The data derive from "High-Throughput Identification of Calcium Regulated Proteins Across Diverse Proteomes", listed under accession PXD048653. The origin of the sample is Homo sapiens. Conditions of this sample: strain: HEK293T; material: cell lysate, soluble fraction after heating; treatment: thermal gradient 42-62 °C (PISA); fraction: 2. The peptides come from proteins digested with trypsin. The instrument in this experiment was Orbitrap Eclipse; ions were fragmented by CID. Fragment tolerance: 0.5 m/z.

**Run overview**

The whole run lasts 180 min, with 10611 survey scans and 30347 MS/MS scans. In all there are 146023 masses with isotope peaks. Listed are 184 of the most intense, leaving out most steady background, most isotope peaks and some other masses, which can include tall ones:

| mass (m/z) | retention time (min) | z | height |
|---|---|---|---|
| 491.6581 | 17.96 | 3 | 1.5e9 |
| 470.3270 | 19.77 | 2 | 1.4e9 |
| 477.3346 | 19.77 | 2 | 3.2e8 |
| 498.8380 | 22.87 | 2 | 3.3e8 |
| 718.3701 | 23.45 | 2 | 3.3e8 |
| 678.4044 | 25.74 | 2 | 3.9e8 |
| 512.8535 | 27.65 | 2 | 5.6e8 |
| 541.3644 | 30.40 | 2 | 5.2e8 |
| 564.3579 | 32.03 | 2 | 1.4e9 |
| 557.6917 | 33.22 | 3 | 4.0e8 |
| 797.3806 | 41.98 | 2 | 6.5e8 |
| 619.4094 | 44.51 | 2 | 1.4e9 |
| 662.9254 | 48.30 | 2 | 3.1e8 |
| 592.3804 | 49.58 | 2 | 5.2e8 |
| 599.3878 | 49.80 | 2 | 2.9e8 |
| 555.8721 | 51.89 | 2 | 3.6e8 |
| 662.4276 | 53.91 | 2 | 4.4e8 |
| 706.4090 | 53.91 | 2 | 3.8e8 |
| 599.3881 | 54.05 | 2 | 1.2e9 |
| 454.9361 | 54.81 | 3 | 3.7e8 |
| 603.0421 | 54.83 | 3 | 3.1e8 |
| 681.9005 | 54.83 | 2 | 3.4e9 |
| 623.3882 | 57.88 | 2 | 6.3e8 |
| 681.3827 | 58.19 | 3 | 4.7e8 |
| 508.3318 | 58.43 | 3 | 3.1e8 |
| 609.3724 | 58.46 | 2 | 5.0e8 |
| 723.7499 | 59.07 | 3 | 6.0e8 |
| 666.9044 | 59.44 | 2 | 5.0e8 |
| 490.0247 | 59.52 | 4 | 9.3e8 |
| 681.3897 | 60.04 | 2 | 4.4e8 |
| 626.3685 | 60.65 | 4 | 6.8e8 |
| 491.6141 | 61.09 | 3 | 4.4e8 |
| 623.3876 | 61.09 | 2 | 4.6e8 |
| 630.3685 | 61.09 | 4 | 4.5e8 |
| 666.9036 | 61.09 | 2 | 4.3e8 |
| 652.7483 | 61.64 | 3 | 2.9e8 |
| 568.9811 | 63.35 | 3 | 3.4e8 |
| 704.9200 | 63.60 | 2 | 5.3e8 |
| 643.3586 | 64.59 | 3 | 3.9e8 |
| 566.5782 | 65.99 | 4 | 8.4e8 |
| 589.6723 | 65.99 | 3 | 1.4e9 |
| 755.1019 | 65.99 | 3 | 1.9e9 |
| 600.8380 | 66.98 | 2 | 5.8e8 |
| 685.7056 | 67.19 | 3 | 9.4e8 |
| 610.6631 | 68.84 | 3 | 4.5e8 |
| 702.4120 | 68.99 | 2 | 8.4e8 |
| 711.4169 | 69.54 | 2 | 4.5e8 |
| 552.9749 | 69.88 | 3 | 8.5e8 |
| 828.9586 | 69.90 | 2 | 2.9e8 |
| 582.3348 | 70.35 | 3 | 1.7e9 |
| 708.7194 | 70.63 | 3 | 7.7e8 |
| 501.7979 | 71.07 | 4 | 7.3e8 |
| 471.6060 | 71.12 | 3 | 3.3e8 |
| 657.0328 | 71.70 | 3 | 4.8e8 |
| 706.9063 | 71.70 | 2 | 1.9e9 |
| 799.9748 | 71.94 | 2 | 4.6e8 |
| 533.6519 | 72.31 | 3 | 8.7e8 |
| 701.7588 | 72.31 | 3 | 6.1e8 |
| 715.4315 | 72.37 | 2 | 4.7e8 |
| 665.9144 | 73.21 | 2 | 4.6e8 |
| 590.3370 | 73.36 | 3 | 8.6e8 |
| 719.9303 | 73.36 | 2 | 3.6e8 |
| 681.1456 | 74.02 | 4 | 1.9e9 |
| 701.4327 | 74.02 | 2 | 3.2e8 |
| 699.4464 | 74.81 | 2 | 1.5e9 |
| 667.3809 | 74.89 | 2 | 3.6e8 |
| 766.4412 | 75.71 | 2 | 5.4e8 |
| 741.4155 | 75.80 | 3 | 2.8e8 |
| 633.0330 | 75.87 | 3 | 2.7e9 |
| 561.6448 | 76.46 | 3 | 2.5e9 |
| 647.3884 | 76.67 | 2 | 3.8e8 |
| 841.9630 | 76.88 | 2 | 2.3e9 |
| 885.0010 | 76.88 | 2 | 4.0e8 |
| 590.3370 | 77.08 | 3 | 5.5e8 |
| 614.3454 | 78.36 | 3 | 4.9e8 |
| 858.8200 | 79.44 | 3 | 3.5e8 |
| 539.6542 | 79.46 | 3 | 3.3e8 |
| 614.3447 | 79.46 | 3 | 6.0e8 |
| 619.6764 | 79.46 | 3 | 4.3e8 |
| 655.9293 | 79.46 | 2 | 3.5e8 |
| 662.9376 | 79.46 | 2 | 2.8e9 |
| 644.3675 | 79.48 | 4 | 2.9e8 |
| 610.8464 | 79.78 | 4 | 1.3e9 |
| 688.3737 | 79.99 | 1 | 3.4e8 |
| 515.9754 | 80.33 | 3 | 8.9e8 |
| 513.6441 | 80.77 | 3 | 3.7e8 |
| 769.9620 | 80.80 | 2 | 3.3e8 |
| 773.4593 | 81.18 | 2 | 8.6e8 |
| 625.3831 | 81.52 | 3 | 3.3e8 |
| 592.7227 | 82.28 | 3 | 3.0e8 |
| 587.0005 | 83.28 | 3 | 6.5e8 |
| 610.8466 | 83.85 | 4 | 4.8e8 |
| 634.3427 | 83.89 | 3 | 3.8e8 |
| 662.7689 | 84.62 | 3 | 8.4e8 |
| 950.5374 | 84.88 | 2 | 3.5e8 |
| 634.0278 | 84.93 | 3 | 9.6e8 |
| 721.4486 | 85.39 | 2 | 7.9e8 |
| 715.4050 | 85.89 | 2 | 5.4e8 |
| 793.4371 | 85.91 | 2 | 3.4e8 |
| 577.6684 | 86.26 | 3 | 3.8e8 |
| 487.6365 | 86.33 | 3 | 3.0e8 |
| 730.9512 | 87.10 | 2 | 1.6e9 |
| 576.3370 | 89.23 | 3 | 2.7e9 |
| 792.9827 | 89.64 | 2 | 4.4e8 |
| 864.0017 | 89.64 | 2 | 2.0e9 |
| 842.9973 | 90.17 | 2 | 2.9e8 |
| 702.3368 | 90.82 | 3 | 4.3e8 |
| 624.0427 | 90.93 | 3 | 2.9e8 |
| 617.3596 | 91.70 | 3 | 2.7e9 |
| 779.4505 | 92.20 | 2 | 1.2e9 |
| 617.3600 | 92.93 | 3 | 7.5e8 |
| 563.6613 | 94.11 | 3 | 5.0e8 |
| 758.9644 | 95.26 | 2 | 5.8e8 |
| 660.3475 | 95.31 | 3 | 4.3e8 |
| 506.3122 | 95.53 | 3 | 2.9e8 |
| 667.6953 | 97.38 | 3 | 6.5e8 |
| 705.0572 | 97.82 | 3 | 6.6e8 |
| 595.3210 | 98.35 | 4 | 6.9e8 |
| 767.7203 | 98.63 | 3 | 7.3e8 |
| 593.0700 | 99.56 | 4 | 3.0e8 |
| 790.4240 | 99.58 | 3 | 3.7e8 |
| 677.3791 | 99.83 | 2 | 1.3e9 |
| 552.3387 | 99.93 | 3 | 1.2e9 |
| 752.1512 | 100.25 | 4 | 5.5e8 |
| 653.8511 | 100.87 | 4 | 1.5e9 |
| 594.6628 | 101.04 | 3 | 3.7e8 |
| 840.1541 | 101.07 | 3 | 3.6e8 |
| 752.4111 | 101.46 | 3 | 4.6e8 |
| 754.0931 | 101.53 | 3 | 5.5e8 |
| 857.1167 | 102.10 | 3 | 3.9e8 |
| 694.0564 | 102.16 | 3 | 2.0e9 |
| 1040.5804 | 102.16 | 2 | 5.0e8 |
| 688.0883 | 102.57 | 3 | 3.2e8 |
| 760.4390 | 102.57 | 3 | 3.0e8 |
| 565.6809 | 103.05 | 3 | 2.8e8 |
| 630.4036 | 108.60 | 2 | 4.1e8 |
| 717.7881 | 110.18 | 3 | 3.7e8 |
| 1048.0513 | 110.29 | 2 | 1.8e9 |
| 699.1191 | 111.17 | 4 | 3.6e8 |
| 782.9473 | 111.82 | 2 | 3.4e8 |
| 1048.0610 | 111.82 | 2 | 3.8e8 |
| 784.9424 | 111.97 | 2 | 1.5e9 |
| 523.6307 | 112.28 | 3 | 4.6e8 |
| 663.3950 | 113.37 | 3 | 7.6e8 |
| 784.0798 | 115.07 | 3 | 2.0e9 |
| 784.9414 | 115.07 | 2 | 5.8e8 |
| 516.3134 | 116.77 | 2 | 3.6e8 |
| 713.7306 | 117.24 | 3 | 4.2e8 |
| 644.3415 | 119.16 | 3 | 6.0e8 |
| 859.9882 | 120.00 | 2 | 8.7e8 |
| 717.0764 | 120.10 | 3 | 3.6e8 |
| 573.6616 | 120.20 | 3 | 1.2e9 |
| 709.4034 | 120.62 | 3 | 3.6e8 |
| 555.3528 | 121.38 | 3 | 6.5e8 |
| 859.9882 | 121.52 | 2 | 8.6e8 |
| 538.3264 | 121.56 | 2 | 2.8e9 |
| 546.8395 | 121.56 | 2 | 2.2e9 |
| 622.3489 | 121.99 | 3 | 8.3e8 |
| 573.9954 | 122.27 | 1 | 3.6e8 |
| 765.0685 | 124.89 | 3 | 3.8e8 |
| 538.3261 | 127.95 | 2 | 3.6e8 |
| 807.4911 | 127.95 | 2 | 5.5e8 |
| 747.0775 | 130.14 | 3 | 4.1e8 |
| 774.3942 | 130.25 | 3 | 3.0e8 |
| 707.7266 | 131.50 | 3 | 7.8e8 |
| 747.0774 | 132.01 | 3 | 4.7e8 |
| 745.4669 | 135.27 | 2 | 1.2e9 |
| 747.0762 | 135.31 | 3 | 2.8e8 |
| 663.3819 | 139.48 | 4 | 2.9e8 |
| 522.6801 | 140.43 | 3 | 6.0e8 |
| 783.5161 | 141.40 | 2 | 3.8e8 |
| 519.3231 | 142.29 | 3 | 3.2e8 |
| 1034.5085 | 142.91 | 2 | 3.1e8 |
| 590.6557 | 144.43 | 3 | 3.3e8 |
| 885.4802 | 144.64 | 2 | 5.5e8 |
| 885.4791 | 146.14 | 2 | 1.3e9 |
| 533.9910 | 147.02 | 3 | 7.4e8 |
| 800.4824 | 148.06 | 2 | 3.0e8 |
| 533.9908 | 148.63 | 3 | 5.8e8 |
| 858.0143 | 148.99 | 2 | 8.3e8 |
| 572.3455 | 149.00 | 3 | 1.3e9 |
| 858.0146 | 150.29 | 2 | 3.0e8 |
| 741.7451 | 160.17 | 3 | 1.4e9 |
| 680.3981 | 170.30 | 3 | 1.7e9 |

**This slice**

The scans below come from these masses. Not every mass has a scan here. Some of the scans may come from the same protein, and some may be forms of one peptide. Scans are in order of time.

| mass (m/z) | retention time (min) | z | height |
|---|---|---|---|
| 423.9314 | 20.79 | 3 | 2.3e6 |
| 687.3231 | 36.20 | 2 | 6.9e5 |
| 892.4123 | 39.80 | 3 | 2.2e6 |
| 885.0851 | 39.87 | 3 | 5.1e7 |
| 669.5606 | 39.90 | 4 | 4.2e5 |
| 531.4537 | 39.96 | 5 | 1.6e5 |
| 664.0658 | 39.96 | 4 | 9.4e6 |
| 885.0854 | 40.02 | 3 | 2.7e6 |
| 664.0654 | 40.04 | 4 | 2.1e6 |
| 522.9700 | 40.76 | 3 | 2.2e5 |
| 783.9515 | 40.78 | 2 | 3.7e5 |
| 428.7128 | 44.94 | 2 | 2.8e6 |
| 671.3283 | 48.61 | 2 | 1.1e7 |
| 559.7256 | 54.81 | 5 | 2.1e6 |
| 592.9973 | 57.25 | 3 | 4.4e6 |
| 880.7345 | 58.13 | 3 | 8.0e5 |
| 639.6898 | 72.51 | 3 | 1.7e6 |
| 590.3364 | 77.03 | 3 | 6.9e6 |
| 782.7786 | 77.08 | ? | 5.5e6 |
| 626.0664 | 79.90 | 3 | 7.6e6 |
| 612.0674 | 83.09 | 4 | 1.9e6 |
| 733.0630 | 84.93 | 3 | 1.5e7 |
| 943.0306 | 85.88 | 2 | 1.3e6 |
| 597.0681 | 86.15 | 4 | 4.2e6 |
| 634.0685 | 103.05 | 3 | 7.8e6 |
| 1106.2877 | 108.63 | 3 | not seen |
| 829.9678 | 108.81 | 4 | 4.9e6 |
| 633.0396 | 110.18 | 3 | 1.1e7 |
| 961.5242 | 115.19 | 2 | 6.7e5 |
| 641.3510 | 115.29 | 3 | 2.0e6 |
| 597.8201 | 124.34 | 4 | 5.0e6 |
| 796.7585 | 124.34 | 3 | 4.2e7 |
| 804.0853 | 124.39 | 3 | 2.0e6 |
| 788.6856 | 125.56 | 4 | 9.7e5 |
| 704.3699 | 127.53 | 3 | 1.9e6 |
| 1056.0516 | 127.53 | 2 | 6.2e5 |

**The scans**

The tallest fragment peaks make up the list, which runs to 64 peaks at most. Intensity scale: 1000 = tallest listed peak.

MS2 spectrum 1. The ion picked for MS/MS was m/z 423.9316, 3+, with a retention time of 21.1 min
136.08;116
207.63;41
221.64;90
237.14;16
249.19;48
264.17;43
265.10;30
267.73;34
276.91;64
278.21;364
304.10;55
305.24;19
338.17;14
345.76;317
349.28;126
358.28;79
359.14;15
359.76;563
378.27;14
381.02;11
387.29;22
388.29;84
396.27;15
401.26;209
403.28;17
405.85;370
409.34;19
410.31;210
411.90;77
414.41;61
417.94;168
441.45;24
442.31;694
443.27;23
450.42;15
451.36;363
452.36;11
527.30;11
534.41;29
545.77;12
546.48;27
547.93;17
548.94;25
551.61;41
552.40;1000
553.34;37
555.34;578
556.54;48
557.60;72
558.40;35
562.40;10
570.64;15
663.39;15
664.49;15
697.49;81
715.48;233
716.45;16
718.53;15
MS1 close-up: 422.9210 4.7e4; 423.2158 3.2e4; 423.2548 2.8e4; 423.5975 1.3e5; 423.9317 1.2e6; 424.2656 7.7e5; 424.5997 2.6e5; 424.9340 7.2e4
Ions assigned: -
Leading candidate: no peptide assigned

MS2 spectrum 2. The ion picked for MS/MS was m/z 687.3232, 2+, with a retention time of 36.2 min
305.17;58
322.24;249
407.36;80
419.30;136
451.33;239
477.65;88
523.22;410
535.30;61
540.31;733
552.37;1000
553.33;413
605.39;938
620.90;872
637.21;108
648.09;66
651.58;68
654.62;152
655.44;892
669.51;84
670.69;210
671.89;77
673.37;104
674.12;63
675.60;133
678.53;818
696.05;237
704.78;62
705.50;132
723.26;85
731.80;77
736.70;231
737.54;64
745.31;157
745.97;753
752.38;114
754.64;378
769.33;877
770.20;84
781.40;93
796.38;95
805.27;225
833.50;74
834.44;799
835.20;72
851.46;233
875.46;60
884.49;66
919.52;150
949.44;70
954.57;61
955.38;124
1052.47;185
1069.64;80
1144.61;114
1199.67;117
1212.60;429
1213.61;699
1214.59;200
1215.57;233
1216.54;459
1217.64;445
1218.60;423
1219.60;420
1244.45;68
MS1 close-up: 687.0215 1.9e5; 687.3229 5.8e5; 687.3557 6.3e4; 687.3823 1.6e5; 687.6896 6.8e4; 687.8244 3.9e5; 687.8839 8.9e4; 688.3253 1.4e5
Ions assigned:
322.24  y_2 +FR
540.31  y_3 +W[Dioxidation]
655.44  y_4 +D
769.33  y_5 +N
884.49  y_6 +D
955.38  y_7 +A
419.30  b_1 +[TMTpro]-N
605.39  b_3 +AD
834.44  b_5 +ND
1052.47  b_6 +W[Dioxidation]
1199.67  b_7 +F
305.17  y_2-NH3
752.38  y_5-NH3
678.53  precursor-H2O^2+
770.20  y_5 13C
Leading candidate: [TMTpro]-NADNDW[Dioxidation]FR
Confidence: 90%
Protein: Ubiquitin-fold modifier-conjugating enzyme 1 (UFC1, Q9Y3C8)

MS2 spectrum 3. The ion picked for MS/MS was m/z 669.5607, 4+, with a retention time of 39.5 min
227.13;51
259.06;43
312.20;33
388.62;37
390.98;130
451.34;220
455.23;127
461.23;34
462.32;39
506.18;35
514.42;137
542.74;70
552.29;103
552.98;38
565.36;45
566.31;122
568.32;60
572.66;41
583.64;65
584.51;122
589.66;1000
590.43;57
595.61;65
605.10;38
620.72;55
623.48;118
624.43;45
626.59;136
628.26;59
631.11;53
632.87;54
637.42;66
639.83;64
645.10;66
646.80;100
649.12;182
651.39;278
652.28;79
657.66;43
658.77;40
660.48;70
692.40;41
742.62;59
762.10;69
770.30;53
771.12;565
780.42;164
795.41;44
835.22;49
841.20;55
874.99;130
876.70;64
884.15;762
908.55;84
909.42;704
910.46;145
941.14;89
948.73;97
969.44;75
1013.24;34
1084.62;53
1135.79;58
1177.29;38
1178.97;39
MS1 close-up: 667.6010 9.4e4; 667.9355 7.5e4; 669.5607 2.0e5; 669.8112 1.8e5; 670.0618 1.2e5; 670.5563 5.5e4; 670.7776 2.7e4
Ions assigned:
451.34  y_1 +K[TMTpro]
566.31  y_2 +D
623.48  y_3 +G
312.20  y_3^2+
795.41  y_5 +GD
646.80  y_10^2+
771.12  y_12^2+ +PE[Cation:Na]
884.15  y_14^2+ +PE
948.73  y_15^2+ +E
552.29  b_2 +[TMTpro]-SC[Carbamidomethyl]
651.39  b_3 +V
780.42  b_4 +E
390.98  b_4^2+
909.42  b_5 +E
455.23  b_5^2+
692.40  b_9^2+
941.14  b_14^2+
969.44  b_15^2+ +G
874.99  y_14-H2O^2+
624.43  y_3 13C
652.28  b_3 13C
910.46  b_5 13C
Leading candidate: [TMTpro]-SC[Carbamidomethyl]VEEPEPEPEAAEGDGDK[TMTpro], carrying a sodium ion in place of a proton (+21.982 Da) at an undetermined site
Confidence: 90%
Protein: Hepatoma-derived growth factor (HDGF, P51858)

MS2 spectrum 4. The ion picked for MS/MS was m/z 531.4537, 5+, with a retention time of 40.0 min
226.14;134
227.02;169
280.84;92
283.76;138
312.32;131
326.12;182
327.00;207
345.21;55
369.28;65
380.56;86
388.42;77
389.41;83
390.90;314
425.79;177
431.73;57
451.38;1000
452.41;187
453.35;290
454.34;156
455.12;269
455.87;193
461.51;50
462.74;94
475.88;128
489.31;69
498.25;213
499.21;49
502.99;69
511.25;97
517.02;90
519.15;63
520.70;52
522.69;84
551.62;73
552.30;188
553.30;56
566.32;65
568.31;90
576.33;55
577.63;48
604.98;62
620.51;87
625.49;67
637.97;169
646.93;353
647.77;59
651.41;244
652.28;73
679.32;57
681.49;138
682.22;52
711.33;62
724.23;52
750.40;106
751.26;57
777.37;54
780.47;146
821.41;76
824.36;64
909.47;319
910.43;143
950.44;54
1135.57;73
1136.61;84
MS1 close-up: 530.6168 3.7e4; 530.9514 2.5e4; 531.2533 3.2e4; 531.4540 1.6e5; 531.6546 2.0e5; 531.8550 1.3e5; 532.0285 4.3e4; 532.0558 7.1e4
Against scan 3, this peptide measures about 21.98 Da lighter. Shared peaks include that scan's b_3, b_4, b_4^2+, b_5, y_1, y_2, y_3^2+ and y_10^2+. Moved by the same mass, divided by the ion's charge: that scan's b_9^2+ to 681.49.
Ions assigned:
451.38  y_1 +K[TMTpro]
226.14  y_1^2+
566.32  y_2 +D
283.76  y_2^2+
312.32  y_3^2+ +G
462.74  y_6^2+ +EGD
498.25  y_7^2+ +A
646.93  y_10^2+ +PEA
711.33  y_11^2+ +E
824.36  y_13^2+ +EP
552.30  b_2 +[TMTpro]-SC[Carbamidomethyl]
651.41  b_3 +V
780.47  b_4 +E
390.90  b_4^2+
909.47  b_5 +E
1135.57  b_7 +PE
568.31  b_7^2+
681.49  b_9^2+ +PE
777.37  y_5-H2O
637.97  y_10-H2O^2+
452.41  y_1 13C
553.30  b_2 13C
652.28  b_3 13C
910.43  b_5 13C
Leading candidate: [TMTpro]-SC[Carbamidomethyl]VEEPEPEPEAAEGDGDK[TMTpro]
Confidence: 99%
Protein: Hepatoma-derived growth factor (HDGF, P51858)

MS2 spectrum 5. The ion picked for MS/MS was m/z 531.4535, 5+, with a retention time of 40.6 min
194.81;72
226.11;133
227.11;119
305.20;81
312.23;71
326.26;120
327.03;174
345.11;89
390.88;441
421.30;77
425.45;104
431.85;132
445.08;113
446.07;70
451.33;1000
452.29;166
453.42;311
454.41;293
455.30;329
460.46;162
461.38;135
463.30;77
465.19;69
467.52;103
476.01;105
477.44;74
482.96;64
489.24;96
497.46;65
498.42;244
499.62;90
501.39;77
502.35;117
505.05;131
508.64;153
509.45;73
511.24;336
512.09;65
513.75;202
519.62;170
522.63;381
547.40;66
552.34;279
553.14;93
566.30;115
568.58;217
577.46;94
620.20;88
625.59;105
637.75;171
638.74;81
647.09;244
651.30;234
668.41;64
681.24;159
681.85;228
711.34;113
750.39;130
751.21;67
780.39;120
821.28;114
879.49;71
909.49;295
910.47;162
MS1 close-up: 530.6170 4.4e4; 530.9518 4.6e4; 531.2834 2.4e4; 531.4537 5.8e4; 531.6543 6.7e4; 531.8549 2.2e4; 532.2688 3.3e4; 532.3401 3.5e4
The same precursor as scan 4. Recurring here: that scan's b_4^2+, b_5, y_1, y_2, y_3^2+, y_7^2+, y_10^2+ and y_11^2+.
Ions assigned:
451.33  y_1 +K[TMTpro]
566.30  y_2 +D
312.23  y_3^2+ +G
498.42  y_7^2+
647.09  y_10^2+ +PEA
711.34  y_11^2+ +E
552.34  b_2 +[TMTpro]-SC[Carbamidomethyl]
651.30  b_3 +V
780.39  b_4 +E
390.88  b_4^2+
909.49  b_5 +E
455.30  b_5^2+
452.29  y_1 13C
910.47  b_5 13C
Leading candidate: [TMTpro]-SC[Carbamidomethyl]VEEPEPEPEAAEGDGDK[TMTpro]
Confidence: 99%
Protein: Hepatoma-derived growth factor (HDGF, P51858)

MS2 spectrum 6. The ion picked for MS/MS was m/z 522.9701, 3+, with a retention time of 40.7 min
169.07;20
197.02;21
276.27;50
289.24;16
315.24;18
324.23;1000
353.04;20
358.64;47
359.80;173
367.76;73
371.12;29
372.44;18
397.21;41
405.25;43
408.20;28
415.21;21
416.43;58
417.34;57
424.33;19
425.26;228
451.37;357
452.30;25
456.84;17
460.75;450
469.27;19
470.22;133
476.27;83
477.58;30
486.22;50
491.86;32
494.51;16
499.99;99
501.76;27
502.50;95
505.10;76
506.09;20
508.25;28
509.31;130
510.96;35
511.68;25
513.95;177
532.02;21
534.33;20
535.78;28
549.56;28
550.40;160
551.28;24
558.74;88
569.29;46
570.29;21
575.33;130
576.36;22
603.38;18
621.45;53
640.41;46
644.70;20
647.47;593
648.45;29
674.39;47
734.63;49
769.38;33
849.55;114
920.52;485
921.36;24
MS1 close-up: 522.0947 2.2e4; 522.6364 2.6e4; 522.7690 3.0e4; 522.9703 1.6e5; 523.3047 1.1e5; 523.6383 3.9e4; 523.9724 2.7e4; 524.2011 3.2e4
Ions assigned:
451.37  y_1 +K[TMTpro]
550.40  y_2 +V
647.47  y_3 +P
324.23  y_3^2+
359.80  y_4^2+ +A
534.33  b_2 +[TMTpro]-DN
621.45  b_3 +S
367.76  b_4^2+ +L
849.55  b_5 +D
425.26  b_5^2+
920.52  b_6 +A
460.75  b_6^2+
509.31  b_7^2+ +P
558.74  b_8^2+ +V
452.30  y_1 13C
551.28  y_2 13C
648.45  y_3 13C
921.36  b_6 13C
Leading candidate: [TMTpro]-DNSLDAPVK[TMTpro]
Confidence: 99%
Protein: MAP kinase-activated protein kinase 5 (MAPKAPK5, Q8IW41)

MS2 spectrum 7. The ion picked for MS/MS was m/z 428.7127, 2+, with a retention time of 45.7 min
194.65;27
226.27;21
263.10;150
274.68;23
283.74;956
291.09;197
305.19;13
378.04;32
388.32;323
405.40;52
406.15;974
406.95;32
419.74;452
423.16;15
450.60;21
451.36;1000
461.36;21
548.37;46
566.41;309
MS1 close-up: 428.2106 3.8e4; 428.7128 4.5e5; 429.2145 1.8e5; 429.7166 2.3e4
Ions assigned: -
Leading candidate: unidentified

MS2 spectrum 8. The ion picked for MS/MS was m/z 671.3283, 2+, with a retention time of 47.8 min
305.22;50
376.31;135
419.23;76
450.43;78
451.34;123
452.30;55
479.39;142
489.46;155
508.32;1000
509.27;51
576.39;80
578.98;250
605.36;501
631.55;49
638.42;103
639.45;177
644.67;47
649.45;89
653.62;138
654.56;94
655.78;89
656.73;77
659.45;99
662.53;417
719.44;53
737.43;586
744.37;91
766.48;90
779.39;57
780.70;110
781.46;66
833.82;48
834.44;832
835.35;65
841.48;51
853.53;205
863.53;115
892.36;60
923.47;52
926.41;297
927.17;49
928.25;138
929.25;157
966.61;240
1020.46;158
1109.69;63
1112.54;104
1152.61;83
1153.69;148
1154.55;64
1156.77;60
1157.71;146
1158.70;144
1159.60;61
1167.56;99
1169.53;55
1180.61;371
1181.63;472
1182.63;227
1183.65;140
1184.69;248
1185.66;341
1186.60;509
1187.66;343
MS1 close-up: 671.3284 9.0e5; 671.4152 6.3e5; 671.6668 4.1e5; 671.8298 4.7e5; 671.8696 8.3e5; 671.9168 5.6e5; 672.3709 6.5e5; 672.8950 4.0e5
Against scan 2, this peptide measures about 31.99 Da lighter. Shared peaks include that scan's b_1, b_3 and b_5. Moved by the same mass: that scan's b_6 to 1020.46, b_7 to 1167.56, y_3 to 508.32, y_5 to 737.43, y_7 to 923.47.
Ions assigned:
508.32  y_3 +WFR
737.43  y_5 +ND
923.47  y_7 +AD
419.23  b_1 +[TMTpro]-N
605.36  b_3 +AD
719.44  b_4 +N
834.44  b_5 +D
1020.46  b_6 +W
1167.56  b_7 +F
305.22  y_2-NH3
662.53  precursor-H2O^2+
509.27  y_3 13C
Leading candidate: [TMTpro]-NADNDWFR
Confidence: 98%
Protein: Ubiquitin-fold modifier-conjugating enzyme 1 (UFC1, Q9Y3C8)

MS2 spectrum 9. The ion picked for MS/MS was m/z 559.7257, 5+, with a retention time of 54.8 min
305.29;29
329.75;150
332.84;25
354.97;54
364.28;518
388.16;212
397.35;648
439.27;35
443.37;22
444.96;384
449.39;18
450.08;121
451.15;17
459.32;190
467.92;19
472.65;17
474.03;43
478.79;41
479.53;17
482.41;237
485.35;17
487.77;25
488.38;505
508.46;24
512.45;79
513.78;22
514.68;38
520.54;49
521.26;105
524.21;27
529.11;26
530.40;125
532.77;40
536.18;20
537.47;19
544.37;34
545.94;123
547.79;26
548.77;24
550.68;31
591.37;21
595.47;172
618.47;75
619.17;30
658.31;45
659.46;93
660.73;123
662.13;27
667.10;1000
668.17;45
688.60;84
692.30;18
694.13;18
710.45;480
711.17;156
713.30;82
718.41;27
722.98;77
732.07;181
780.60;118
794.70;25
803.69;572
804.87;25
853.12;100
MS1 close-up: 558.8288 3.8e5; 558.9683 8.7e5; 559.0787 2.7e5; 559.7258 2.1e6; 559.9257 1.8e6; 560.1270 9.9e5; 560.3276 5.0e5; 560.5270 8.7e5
Ions assigned:
397.35  y_4^2+
618.47  y_8^2+
667.10  y_9^2+ +P
444.96  y_9^3+
710.45  y_10^2+ +S
803.69  y_11^2+ +W
853.12  y_12^2+ +V
713.30  y_13^3+ +K[TMTpro]
521.26  b_2 +[TMTpro]-SE
658.31  b_3 +H
329.75  b_3^2+
545.94  b_4^2+ +K[TMTpro]
595.47  b_5^2+ +V
688.60  b_6^2+ +W
732.07  b_7^2+ +S
780.60  b_8^2+ +P
364.28  a_1
Leading candidate: [TMTpro]-SEHK[TMTpro]VWSPLVTEEGK[TMTpro]R
Confidence: 99%
Protein: PDZ and LIM domain protein 1 (PDLIM1, O00151)

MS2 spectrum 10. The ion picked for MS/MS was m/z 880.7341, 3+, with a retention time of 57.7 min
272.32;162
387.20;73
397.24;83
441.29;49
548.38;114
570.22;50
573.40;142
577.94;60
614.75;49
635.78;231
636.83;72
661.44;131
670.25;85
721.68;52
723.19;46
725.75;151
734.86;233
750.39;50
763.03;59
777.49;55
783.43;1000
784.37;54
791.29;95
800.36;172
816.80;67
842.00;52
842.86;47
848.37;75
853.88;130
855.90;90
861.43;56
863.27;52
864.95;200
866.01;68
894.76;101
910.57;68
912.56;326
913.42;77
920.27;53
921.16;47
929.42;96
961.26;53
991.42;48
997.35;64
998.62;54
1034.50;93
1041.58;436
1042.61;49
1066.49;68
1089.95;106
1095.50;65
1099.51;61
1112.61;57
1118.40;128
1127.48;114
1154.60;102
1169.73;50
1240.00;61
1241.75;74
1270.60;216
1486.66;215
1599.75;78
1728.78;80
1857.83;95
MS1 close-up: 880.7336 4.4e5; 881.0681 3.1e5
Ions assigned:
272.32  y_2 +PR
387.20  y_3 +D
573.40  y_5 +GE
783.43  y_7 +PL
912.56  y_8 +E
1041.58  y_9 +E
1154.60  y_10 +L
577.94  y_10^2+
548.38  b_3 +[TMTpro]-GSV
750.39  b_5 +SD
910.57  b_6 +C[Carbamidomethyl]
1112.61  b_8 +SD
1169.73  b_9 +G
1270.60  b_10 +T
635.78  b_10^2+
1486.66  b_12 +SE
1599.75  b_13 +L
800.36  b_13^2+
1728.78  b_14 +E
864.95  b_14^2+
1857.83  b_15 +E
929.42  b_15^2+
1034.50  b_17^2+ +PL
1127.48  b_19^2+ +GE
670.25  b_11-H2O^2+
734.86  b_12-H2O^2+
791.29  b_13-H2O^2+
855.90  b_14-H2O^2+
1118.40  b_19-H2O^2+
784.37  y_7 13C
913.42  y_8 13C
1042.61  y_9 13C
Leading candidate: [TMTpro]-GSVSDC[Carbamidomethyl]SDGTSELEEPLGEDPR
Confidence: 99%
Protein: ETS domain-containing transcription factor ERF (ERF, P50548)

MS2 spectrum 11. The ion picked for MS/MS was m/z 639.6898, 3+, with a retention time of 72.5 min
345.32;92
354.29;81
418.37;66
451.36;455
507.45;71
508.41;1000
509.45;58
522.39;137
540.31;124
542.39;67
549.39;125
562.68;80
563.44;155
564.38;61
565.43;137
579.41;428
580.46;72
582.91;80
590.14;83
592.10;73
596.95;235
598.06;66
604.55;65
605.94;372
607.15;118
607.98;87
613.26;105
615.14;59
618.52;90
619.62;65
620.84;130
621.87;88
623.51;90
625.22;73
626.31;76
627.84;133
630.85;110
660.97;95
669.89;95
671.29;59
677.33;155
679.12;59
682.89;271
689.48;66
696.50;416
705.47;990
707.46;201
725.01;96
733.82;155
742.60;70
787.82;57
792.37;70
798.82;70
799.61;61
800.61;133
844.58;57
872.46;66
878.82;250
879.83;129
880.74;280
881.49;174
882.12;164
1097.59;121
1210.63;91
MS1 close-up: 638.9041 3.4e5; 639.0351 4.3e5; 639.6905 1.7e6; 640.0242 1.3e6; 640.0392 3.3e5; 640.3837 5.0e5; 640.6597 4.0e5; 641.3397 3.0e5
Ions assigned:
451.36  y_1 +K[TMTpro]
508.41  y_2 +G
579.41  y_3 +A
707.46  y_4 +Q
354.29  y_4^2+
613.26  y_8^2+
418.37  b_1 +[TMTpro]-L
1097.59  b_7
549.39  b_7^2+
1210.63  b_8 +I
605.94  b_8^2+
669.89  b_9^2+ +Q
705.47  b_10^2+ +A
733.82  b_11^2+ +G
689.48  y_4-H2O
540.31  b_7-H2O^2+
596.95  b_8-H2O^2+
660.97  b_9-H2O^2+
696.50  b_10-H2O^2+
725.01  b_11-H2O^2+
509.45  y_2 13C
580.46  y_3 13C
Leading candidate: [TMTpro]-LSSTW[Dioxidation]EGIQAGK[TMTpro]
Confidence: 65%
Protein: Transaldolase (TALDO1, P37837), if the peptide is right

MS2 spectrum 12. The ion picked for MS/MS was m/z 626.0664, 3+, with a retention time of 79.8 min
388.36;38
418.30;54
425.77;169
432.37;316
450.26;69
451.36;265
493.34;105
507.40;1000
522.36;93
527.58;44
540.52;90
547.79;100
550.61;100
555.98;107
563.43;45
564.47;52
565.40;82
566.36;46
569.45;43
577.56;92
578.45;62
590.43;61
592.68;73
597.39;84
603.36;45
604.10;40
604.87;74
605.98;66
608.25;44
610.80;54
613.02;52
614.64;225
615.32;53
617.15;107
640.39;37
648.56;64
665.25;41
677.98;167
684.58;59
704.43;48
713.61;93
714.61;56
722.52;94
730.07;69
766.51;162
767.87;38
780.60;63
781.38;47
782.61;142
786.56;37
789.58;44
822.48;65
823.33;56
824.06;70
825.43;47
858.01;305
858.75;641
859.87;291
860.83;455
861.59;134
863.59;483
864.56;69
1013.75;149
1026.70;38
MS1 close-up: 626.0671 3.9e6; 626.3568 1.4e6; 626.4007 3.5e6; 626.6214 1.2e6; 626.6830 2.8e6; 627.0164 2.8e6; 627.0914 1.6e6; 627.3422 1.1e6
Ions assigned:
451.36  y_1 +K[TMTpro]
522.36  y_2 +A
766.51  y_4 +PF
863.59  y_5 +P
432.37  y_5^2+
1026.70  y_6 +Y
730.07  y_7^2+ +K[TMTpro]
418.30  b_1 +[TMTpro]-L
425.77  b_2^2+ +K[TMTpro]
1013.75  b_3 +Y
507.40  b_3^2+
555.98  b_4^2+ +P
677.98  b_6^2+ +PF
713.61  b_7^2+ +A
864.56  y_5 13C
Leading candidate: [TMTpro]-LK[TMTpro]YPPFAK[TMTpro]
Confidence: 99%
Protein: 3'-5' exoribonuclease 1 (ERI1, Q8IV48)

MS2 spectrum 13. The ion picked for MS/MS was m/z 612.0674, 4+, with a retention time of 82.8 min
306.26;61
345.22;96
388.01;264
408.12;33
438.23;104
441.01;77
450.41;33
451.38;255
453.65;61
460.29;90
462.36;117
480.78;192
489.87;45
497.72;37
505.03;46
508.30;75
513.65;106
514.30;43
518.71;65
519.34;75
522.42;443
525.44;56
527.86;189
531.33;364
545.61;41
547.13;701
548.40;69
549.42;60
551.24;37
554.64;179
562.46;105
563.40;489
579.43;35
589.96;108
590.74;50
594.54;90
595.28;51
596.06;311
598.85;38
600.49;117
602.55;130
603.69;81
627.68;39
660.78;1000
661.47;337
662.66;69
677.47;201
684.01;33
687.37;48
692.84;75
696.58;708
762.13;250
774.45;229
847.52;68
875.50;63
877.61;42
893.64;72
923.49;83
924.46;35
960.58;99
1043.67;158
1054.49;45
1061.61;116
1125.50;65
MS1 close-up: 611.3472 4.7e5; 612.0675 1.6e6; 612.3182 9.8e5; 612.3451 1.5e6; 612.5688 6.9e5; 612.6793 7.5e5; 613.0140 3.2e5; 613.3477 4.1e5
Ions assigned:
345.22  y_3 +GIR
460.29  y_4 +D
547.13  y_5 +S
660.78  y_9^2+
696.58  y_10^2+ +A
762.13  y_11^2+ +M
551.24  b_4
923.49  b_7 +EDQ
462.36  b_7^2+
1054.49  b_8 +M
527.86  b_8^2+
1125.50  b_9 +A
563.40  b_9^2+
677.47  b_11^2+ +VE
893.64  b_12^2+ +K[TMTpro]
596.06  b_12^3+
554.64  b_9-H2O^2+ or b_9-NH3^2+
924.46  b_7 13C
Leading candidate: WLHNEDQMAVEK[TMTpro]LSDGIR
Confidence: 99%
Protein: Transaldolase (TALDO1, P37837)

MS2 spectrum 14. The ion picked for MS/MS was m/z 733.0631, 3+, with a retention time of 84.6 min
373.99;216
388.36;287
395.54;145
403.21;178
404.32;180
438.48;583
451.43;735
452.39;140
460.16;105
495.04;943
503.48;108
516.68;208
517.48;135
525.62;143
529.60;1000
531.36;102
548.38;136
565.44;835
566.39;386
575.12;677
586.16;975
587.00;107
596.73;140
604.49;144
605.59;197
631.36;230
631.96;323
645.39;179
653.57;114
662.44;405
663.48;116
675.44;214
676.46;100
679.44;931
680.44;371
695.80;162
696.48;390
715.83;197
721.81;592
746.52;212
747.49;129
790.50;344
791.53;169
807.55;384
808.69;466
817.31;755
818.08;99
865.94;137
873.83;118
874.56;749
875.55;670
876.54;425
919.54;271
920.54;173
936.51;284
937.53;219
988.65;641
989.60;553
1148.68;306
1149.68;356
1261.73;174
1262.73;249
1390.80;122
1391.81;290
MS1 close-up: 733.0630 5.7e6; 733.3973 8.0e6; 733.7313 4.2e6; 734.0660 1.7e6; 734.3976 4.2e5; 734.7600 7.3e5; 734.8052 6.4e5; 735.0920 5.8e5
Ions assigned:
451.43  y_1 +K[TMTpro]
565.44  y_2 +N
679.44  y_3 +N
807.55  y_4 +Q
404.32  y_4^2+
936.51  y_5 +E
525.62  y_6^2+ +L
605.59  y_7^2+ +C[Carbamidomethyl]
604.49  b_3 +[TMTpro]-AVE
675.44  b_4 +A
746.52  b_5 +A
373.99  b_5^2+
988.65  b_7 +EL
495.04  b_7^2+
1148.68  b_8 +C[Carbamidomethyl]
575.12  b_8^2+
1261.73  b_9 +L
631.36  b_9^2+
1390.80  b_10 +E
695.80  b_10^2+
817.31  b_12^2+ +QN
548.38  y_2-NH3
919.54  y_5-NH3
452.39  y_1 13C
566.39  y_2 13C
676.46  b_4 13C
680.44  y_3 13C
747.49  b_5 13C
920.54  y_5-NH3 13C
Leading candidate: [TMTpro]-AVEAAELC[Carbamidomethyl]LEQNNK[TMTpro]
Confidence: 99%
Protein: Uroporphyrinogen-III synthase (Mgu, P10746)

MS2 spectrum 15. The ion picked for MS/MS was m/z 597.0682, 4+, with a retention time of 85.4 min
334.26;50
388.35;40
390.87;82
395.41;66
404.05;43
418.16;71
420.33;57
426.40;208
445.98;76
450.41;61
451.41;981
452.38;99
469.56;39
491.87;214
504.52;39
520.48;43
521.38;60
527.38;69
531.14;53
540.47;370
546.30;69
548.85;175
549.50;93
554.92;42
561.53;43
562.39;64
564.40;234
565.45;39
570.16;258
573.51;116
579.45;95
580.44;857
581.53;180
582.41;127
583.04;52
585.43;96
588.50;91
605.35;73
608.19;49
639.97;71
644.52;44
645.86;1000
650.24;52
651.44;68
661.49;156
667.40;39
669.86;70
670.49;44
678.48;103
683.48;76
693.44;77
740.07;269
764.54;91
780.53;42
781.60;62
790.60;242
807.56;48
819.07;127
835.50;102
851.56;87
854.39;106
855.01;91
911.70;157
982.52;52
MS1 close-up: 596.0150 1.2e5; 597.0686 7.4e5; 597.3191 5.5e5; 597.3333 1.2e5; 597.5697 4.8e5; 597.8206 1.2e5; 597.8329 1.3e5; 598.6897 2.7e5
Ions assigned:
451.41  y_1 +K[TMTpro]
564.40  y_2 +I
678.48  y_3 +N
583.04  y_9^2+
420.33  b_1 +[TMTpro]-D
670.49  b_3 +IH
683.48  b_9^2+
740.07  b_10^2+ +L
790.60  b_11^2+ +T
819.07  b_12^2+ +G
854.39  b_13^2+ +A
911.70  b_14^2+ +N
661.49  y_3-NH3
645.86  b_8-H2O^2+
452.38  y_1 13C
565.45  y_2 13C
Leading candidate: [TMTpro]-DIHFM[Oxidation]PC[Carbamidomethyl]SGLTGANIK[TMTpro]
Confidence: 50%
Other candidates: [TMTpro]-DIHFM[Oxidation]PC[Carbamidomethyl]SGLTGANLK[TMTpro] - 50%
Protein: Eukaryotic peptide chain release factor GTP-binding subunit ERF3B (GSPT2, Q8IYD1) (or a close relative)

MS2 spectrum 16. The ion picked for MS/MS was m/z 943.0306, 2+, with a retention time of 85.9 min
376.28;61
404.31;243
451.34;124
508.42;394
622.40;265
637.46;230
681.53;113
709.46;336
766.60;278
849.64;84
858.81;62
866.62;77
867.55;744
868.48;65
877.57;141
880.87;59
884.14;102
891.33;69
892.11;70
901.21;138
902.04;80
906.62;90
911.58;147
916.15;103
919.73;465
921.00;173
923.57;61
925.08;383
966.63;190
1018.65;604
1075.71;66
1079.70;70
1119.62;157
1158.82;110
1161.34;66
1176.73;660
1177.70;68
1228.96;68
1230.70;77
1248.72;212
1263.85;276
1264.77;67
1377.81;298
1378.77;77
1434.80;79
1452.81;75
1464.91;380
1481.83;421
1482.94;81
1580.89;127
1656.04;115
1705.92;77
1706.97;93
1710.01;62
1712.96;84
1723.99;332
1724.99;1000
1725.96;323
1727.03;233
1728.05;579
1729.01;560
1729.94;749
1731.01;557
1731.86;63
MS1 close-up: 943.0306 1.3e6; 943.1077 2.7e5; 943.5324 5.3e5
Ions assigned:
451.34  y_1 +K[TMTpro]
508.42  y_2 +G
637.46  y_3 +E
766.60  y_4 +E
867.55  y_5 +T
966.63  y_6 +V
1079.70  y_7 +L
1176.73  y_8 +P
1263.85  y_9 +S
1481.83  y_10 +W[Dioxidation]
404.31  b_1 +[TMTpro]-V
622.40  b_2 +W[Dioxidation]
709.46  b_3 +S
919.73  b_5 +PL
1018.65  b_6 +V
1119.62  b_7 +T
1248.72  b_8 +E
1377.81  b_9 +E
1434.80  b_10 +G
1158.82  y_8-H2O
1230.70  b_8-H2O
376.28  a_1
681.53  a_3
868.48  y_5 13C
1177.70  y_8 13C
1264.77  y_9 13C
1378.77  b_9 13C
1482.94  y_10 13C
Leading candidate: [TMTpro]-VW[Dioxidation]SPLVTEEGK[TMTpro]
Confidence: 90%
Protein: PDZ and LIM domain protein 1 (PDLIM1, O00151)

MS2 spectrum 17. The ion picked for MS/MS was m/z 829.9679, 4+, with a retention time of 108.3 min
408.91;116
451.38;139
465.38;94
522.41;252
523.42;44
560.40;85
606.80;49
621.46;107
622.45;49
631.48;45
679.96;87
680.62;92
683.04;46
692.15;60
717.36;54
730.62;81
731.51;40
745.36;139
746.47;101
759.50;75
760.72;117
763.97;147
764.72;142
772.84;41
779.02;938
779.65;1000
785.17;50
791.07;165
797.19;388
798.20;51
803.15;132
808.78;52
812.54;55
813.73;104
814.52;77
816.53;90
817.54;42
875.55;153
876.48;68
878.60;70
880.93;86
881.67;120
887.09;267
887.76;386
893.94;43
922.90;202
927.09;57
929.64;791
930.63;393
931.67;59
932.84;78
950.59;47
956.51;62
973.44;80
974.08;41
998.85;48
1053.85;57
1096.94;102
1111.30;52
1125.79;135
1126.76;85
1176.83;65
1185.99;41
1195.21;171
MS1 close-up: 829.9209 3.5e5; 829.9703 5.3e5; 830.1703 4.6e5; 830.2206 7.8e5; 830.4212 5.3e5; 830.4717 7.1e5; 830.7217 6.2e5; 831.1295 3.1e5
Ions assigned:
451.38  y_1 +K[TMTpro]
878.60  y_5
679.96  y_10^2+
730.62  y_11^2+ +T
779.02  y_12^2+ +P
887.09  y_14^2+ +ES
922.90  y_15^2+ +A
973.44  y_16^2+ +T
1096.94  y_18^2+ +SC[Carbamidomethyl]
797.19  y_20^3+ +PV
560.40  b_3 +[TMTpro]-ALA
631.48  b_4 +A
759.50  b_5 +Q
816.53  b_6 +G
408.91  b_6^2+
1125.79  b_9 +LPV
880.93  b_15^2+
813.73  y_13-H2O^2+
763.97  b_13-H2O^2+
929.64  b_7 or b_16^2+
817.54  b_6 13C
1126.76  b_9 13C
Leading candidate: [TMTpro]-ALAAQGLPVSC[Carbamidomethyl]TAESPTPQALATGIRK[TMTpro]
Confidence: 99%
Protein: Uroporphyrinogen-III synthase (Mgu, P10746)

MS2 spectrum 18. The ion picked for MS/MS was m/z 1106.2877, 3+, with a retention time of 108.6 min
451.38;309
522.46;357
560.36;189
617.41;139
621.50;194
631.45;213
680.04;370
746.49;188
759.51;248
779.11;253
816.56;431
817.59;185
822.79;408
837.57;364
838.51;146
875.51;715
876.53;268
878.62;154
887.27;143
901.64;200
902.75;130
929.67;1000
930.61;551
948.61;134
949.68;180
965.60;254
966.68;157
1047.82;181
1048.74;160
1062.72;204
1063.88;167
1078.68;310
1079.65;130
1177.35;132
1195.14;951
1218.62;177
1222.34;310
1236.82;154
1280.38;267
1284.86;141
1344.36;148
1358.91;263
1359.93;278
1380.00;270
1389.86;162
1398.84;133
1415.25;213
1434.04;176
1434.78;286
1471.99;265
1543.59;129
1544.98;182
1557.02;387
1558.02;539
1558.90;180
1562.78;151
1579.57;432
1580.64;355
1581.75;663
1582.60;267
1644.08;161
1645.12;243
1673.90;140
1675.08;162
The same neutral mass as scan 17, in a different charge state and at about the same time. Recurring here: that scan's b_4, b_5, b_6, y_1, y_5, y_10^2+, y_12^2+ and y_14^2+.
Ions assigned:
451.38  y_1 +K[TMTpro]
878.62  y_5
949.68  y_6 +A
1062.72  y_7 +L
1358.91  y_10 +PQA
680.04  y_10^2+
1557.02  y_12 +PT
779.11  y_12^2+
1644.08  y_13 +S
822.79  y_13^2+
887.27  y_14^2+ +E
1195.14  y_20^2+
1415.25  y_25^2+
560.36  b_3 +[TMTpro]-ALA
631.45  b_4 +A
759.51  b_5 +Q
816.56  b_6 +G
1544.98  b_13
1673.90  b_14 +E
837.57  b_14^2+
1434.04  b_26^2+
901.64  a_7
929.67  b_7 or b_16^2+
817.59  b_6 13C
1063.88  y_7 13C
1359.93  y_10 13C
1675.08  b_14 13C
Leading candidate: [TMTpro]-ALAAQGLPVSC[Carbamidomethyl]TAESPTPQALATGIRK[TMTpro]
Confidence: 99%
Protein: Uroporphyrinogen-III synthase (Mgu, P10746)

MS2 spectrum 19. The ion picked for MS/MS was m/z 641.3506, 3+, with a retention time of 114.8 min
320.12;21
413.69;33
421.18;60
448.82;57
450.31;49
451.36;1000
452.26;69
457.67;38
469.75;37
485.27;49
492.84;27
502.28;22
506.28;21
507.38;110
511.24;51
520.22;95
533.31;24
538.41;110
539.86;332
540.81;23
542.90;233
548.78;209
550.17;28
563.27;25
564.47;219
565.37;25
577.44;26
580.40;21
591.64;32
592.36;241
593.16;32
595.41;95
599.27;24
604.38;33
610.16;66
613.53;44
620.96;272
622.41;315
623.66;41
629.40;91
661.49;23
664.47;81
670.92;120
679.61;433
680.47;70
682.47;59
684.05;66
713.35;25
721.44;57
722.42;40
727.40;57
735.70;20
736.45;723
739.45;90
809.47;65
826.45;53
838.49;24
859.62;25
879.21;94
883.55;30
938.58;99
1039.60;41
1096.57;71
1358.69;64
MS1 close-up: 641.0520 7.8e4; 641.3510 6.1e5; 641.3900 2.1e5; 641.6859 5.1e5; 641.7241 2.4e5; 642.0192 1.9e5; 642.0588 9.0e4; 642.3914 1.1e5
Ions assigned:
451.36  y_1 +K[TMTpro]
564.47  y_2 +I
679.61  y_3 +D
883.55  y_5 +GF
492.84  y_6^2+ +T
533.31  b_2 +[TMTpro]-EV
809.47  b_4 +FE
938.58  b_5 +E
1039.60  b_6 +T
520.22  b_6^2+
1096.57  b_7 +G
1358.69  b_9 +FD
736.45  b_10^2+ +I
661.49  y_3-H2O
539.86  b_7-H2O^2+
670.92  b_9-H2O^2+
727.40  b_10-H2O^2+
452.26  y_1 13C
565.37  y_2 13C
Leading candidate: [TMTpro]-EVFEETGFDIK[TMTpro]
Confidence: 99%
Protein: m7GpppN-mRNA hydrolase (DCP2, Q8IU60)

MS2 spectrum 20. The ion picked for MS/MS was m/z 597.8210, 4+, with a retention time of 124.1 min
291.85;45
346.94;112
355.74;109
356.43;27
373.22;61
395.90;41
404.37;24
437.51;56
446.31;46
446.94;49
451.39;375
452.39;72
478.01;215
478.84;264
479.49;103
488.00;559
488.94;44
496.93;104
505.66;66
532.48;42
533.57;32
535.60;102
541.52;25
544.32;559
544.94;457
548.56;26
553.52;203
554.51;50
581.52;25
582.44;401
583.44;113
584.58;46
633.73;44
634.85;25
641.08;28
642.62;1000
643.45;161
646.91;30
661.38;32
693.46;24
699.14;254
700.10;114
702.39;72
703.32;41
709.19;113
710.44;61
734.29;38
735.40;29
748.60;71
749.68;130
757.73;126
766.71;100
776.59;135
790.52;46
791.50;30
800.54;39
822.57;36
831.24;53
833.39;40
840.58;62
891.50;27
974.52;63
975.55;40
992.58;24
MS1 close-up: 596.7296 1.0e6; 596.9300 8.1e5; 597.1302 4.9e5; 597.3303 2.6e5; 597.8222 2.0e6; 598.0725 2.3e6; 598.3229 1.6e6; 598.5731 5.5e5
Ions assigned:
451.39  y_1 +K[TMTpro]
582.44  y_2 +M
710.44  y_3 +Q
355.74  y_3^2+
478.01  y_5^2+ +PF
535.60  y_6^2+ +D
642.62  y_8^2+ +VD
699.14  y_9^2+ +L
749.68  y_10^2+ +T
404.37  b_1 +[TMTpro]-V
532.48  b_2 +Q
661.38  b_3 +E
790.52  b_4 +E
891.50  b_5 +T
992.58  b_6 +T
496.93  b_6^2+
553.52  b_7^2+ +L
766.71  b_11^2+
974.52  b_6-H2O
544.32  b_7-H2O^2+
452.39  y_1 13C
583.44  y_2 13C
791.50  b_4 13C
Leading candidate: [TMTpro]-VQEETTLVDDPFQMK[TMTpro]
Confidence: 99%
Protein: Splicing factor C9orf78 (C9orf78, Q9NZ63)

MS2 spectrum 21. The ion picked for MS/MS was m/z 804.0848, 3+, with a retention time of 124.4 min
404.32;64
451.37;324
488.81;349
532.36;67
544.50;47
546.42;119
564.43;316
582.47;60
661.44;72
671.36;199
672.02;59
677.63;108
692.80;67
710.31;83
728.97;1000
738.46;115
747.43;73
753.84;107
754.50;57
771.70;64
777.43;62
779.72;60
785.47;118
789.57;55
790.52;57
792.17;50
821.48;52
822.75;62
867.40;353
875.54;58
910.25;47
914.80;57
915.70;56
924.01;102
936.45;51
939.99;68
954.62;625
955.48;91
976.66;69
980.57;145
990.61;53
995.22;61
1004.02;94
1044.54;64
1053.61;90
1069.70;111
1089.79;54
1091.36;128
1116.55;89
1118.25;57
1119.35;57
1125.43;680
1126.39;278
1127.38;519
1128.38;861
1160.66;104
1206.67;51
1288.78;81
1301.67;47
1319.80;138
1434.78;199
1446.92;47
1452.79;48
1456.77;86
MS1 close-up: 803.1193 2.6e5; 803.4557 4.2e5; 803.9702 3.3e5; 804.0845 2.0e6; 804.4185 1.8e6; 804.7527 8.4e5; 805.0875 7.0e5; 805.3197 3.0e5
Against scan 20, this peptide measures about 21.98 Da heavier. The peaks in common include that scan's b_1, b_2, b_3, b_4, y_1 and y_2. Moved by the same mass, divided by the ion's charge: that scan's b_11^2+ to 777.43, y_6^2+ to 546.42.
Ions assigned:
451.37  y_1 +K[TMTpro]
582.47  y_2 +M
954.62  y_5 +PFQ
1091.36  y_6 +D[Cation:Na]
546.42  y_6^2+
1206.67  y_7 +D
875.54  y_12^2+
939.99  y_13^2+ +E
1004.02  y_14^2+ +Q
404.32  b_1 +[TMTpro]-V
532.36  b_2 +Q
661.44  b_3 +E
790.52  b_4 +E
1319.80  b_9
1456.77  b_10 +D[Cation:Na]
728.97  b_10^2+
777.43  b_11^2+ +P
980.57  b_14^2+ +FQM
564.43  y_2-H2O
544.50  b_7-H2O^2+
1301.67  b_9-H2O
710.31  y_3 or y_9^2+
955.48  y_5 13C
Leading candidate: [TMTpro]-VQEETTLVDDPFQMK[TMTpro] plus a sodium ion in place of a proton (+21.982 Da), site not determined
Confidence: 90%
Protein: Splicing factor C9orf78 (C9orf78, Q9NZ63)

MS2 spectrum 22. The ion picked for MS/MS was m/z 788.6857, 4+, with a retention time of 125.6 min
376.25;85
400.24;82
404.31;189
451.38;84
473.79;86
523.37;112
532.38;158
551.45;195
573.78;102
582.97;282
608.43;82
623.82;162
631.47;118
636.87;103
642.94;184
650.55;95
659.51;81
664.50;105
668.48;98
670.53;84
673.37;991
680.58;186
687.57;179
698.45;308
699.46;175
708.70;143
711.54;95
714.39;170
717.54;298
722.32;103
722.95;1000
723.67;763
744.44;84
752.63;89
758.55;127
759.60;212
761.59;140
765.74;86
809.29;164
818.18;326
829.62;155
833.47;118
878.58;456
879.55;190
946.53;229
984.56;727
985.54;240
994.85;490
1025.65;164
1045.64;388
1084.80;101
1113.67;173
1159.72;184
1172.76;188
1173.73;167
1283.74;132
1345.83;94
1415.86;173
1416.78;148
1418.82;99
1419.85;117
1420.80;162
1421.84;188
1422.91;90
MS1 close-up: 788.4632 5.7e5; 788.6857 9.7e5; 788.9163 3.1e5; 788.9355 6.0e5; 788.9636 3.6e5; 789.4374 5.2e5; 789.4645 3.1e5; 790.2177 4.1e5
Ions assigned:
687.57  y_7
758.55  y_8 +A
984.56  y_10 +PE
1283.74  y_13 +GLE
1420.80  y_14 +H
759.60  y_15^2+ +P
994.85  y_19^2+
829.62  b_6
532.38  b_8^2+ +PH
582.97  b_9^2+ +T
761.59  b_12^2+ +PLF
818.18  b_13^2+ +L
680.58  b_17^3+
1084.80  b_18^2+ +E
723.67  b_18^3+
1113.67  y_11 or y_21^2+
985.54  y_10 13C
Leading candidate: [TMTpro]-GPILGSPHTPLFLPHGLEPEAGGTLPSR
Confidence: 99%
Protein: Histone deacetylase 7 (HDAC7, Q8WUI4)

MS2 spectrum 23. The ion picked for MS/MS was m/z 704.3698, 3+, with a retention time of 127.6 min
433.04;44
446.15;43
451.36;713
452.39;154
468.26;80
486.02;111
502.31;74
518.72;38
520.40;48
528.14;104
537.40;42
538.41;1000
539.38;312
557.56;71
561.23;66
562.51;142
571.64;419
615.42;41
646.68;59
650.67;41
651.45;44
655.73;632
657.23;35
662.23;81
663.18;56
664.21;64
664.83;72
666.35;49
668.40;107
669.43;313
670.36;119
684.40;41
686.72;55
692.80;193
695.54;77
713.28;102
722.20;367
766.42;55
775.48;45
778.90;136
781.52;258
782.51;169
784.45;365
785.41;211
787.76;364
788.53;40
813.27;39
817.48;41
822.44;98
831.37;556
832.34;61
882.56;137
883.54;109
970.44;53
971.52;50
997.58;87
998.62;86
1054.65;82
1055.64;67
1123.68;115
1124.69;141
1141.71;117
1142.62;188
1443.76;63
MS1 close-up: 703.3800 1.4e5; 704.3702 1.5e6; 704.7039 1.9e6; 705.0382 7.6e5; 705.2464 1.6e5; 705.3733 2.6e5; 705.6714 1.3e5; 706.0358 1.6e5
Ions assigned:
451.36  y_1 +K[TMTpro]
538.41  y_2 +S
669.43  y_3 +M
784.45  y_4 +D
970.44  y_5 +W
486.02  y_5^2+
615.42  y_8^2+ +DGS
1443.76  y_10 +LT
778.90  y_11^2+ +L
822.44  y_12^2+ +S
468.26  b_1 +[TMTpro]-Y
668.40  b_3 +SL
781.52  b_4 +L
882.56  b_5 +T
997.58  b_6 +D
1054.65  b_7 +G
528.14  b_7^2+
1141.71  b_8 +S
571.64  b_8^2+
787.76  b_11^2+ +WDM
831.37  b_12^2+ +S
766.42  y_4-H2O
537.40  b_2-H2O
1123.68  b_8-H2O
562.51  b_8-H2O^2+
655.73  b_9-H2O^2+
722.20  b_10^2+ or y_10^2+
452.39  y_1 13C
539.38  y_2 13C
670.36  y_3 13C
782.51  b_4 13C
785.41  y_4 13C
1055.64  b_7 13C
Leading candidate: [TMTpro]-YSLLTDGSWDMSK[TMTpro]
Confidence: 99%
Protein: 3'-5' exoribonuclease 1 (ERI1, Q8IV48)

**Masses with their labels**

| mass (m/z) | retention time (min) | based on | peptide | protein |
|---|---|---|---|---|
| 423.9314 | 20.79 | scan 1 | no label | - |
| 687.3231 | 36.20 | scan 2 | [TMTpro]-NADNDW[Dioxidation]FR | UFC1 |
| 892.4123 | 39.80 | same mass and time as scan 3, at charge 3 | [TMTpro]-SC[Carbamidomethyl]VEEPEPEPEAAEGDGDK[TMTpro] and a sodium ion in place of a proton (+21.982 Da), position not fixed by the fragments | HDGF |
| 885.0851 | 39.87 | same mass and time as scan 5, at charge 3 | [TMTpro]-SC[Carbamidomethyl]VEEPEPEPEAAEGDGDK[TMTpro] | HDGF |
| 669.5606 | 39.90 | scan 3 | [TMTpro]-SC[Carbamidomethyl]VEEPEPEPEAAEGDGDK[TMTpro] plus a sodium ion in place of a proton (+21.982 Da), site not determined | HDGF |
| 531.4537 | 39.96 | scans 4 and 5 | [TMTpro]-SC[Carbamidomethyl]VEEPEPEPEAAEGDGDK[TMTpro] | HDGF |
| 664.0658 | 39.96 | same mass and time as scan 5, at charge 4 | [TMTpro]-SC[Carbamidomethyl]VEEPEPEPEAAEGDGDK[TMTpro] | HDGF |
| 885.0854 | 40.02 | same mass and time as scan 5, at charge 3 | [TMTpro]-SC[Carbamidomethyl]VEEPEPEPEAAEGDGDK[TMTpro] | HDGF |
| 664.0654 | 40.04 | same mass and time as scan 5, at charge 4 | [TMTpro]-SC[Carbamidomethyl]VEEPEPEPEAAEGDGDK[TMTpro] | HDGF |
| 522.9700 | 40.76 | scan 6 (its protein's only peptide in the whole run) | [TMTpro]-DNSLDAPVK[TMTpro] | MAPKAPK5 (rests on one peptide) |
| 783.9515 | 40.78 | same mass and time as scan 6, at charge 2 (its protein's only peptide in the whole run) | [TMTpro]-DNSLDAPVK[TMTpro] | MAPKAPK5 (rests on one peptide) |
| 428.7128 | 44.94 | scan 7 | no label | - |
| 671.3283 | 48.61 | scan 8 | [TMTpro]-NADNDWFR | UFC1 |
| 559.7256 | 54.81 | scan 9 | [TMTpro]-SEHK[TMTpro]VWSPLVTEEGK[TMTpro]R | PDLIM1 |
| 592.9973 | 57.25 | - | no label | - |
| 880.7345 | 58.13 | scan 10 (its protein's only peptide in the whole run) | [TMTpro]-GSVSDC[Carbamidomethyl]SDGTSELEEPLGEDPR | ERF (rests on one peptide) |
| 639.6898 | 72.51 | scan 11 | [TMTpro]-LSSTW[Dioxidation]EGIQAGK[TMTpro] (uncertain) | TALDO1, if the peptide is right |
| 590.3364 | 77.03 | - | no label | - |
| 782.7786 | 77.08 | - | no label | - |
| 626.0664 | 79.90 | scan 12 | [TMTpro]-LK[TMTpro]YPPFAK[TMTpro] | ERI1 |
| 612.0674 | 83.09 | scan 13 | WLHNEDQMAVEK[TMTpro]LSDGIR | TALDO1 |
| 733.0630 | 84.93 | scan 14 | [TMTpro]-AVEAAELC[Carbamidomethyl]LEQNNK[TMTpro] | Mgu |
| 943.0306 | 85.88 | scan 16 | [TMTpro]-VW[Dioxidation]SPLVTEEGK[TMTpro] | PDLIM1 |
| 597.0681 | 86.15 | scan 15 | [TMTpro]-DIHFM[Oxidation]PC[Carbamidomethyl]SGLTGANIK[TMTpro] (I or L uncertain) | GSPT2 (or a close relative) |
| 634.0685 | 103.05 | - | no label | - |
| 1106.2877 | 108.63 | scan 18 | [TMTpro]-ALAAQGLPVSC[Carbamidomethyl]TAESPTPQALATGIRK[TMTpro] | Mgu |
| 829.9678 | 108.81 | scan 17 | [TMTpro]-ALAAQGLPVSC[Carbamidomethyl]TAESPTPQALATGIRK[TMTpro] | Mgu |
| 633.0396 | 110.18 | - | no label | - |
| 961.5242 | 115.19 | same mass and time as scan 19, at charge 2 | [TMTpro]-EVFEETGFDIK[TMTpro] | DCP2 |
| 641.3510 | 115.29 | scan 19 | [TMTpro]-EVFEETGFDIK[TMTpro] | DCP2 |
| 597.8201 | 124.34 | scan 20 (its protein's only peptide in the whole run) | [TMTpro]-VQEETTLVDDPFQMK[TMTpro] | C9orf78 (rests on one peptide) |
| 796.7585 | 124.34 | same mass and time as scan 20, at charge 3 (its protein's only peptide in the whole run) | [TMTpro]-VQEETTLVDDPFQMK[TMTpro] | C9orf78 (rests on one peptide) |
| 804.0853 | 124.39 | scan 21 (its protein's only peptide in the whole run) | [TMTpro]-VQEETTLVDDPFQMK[TMTpro] with a sodium ion in place of a proton (+21.982 Da); the site is not settled | C9orf78 (rests on one peptide) |
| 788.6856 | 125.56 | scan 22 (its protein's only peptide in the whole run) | [TMTpro]-GPILGSPHTPLFLPHGLEPEAGGTLPSR | HDAC7 (rests on one peptide) |
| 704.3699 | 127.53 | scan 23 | [TMTpro]-YSLLTDGSWDMSK[TMTpro] | ERI1 |
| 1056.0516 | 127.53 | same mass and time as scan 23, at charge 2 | [TMTpro]-YSLLTDGSWDMSK[TMTpro] | ERI1 |

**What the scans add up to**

- Scans 9 and 16: 2 peptides of PDZ and LIM domain protein 1 (PDLIM1, O00151). These scans cover residues 84-99 of its 329 residues.
- Scans 12 and 23: 2 peptides of 3'-5' exoribonuclease 1 (ERI1, Q8IV48). These scans cover residues 225-237 and 248-255 of its 349 residues.
- Scans 14, 17 and 18: 2 peptides of Uroporphyrinogen-III synthase (Mgu, P10746). These scans cover residues 66-79 and 231-257 of its 265 residues.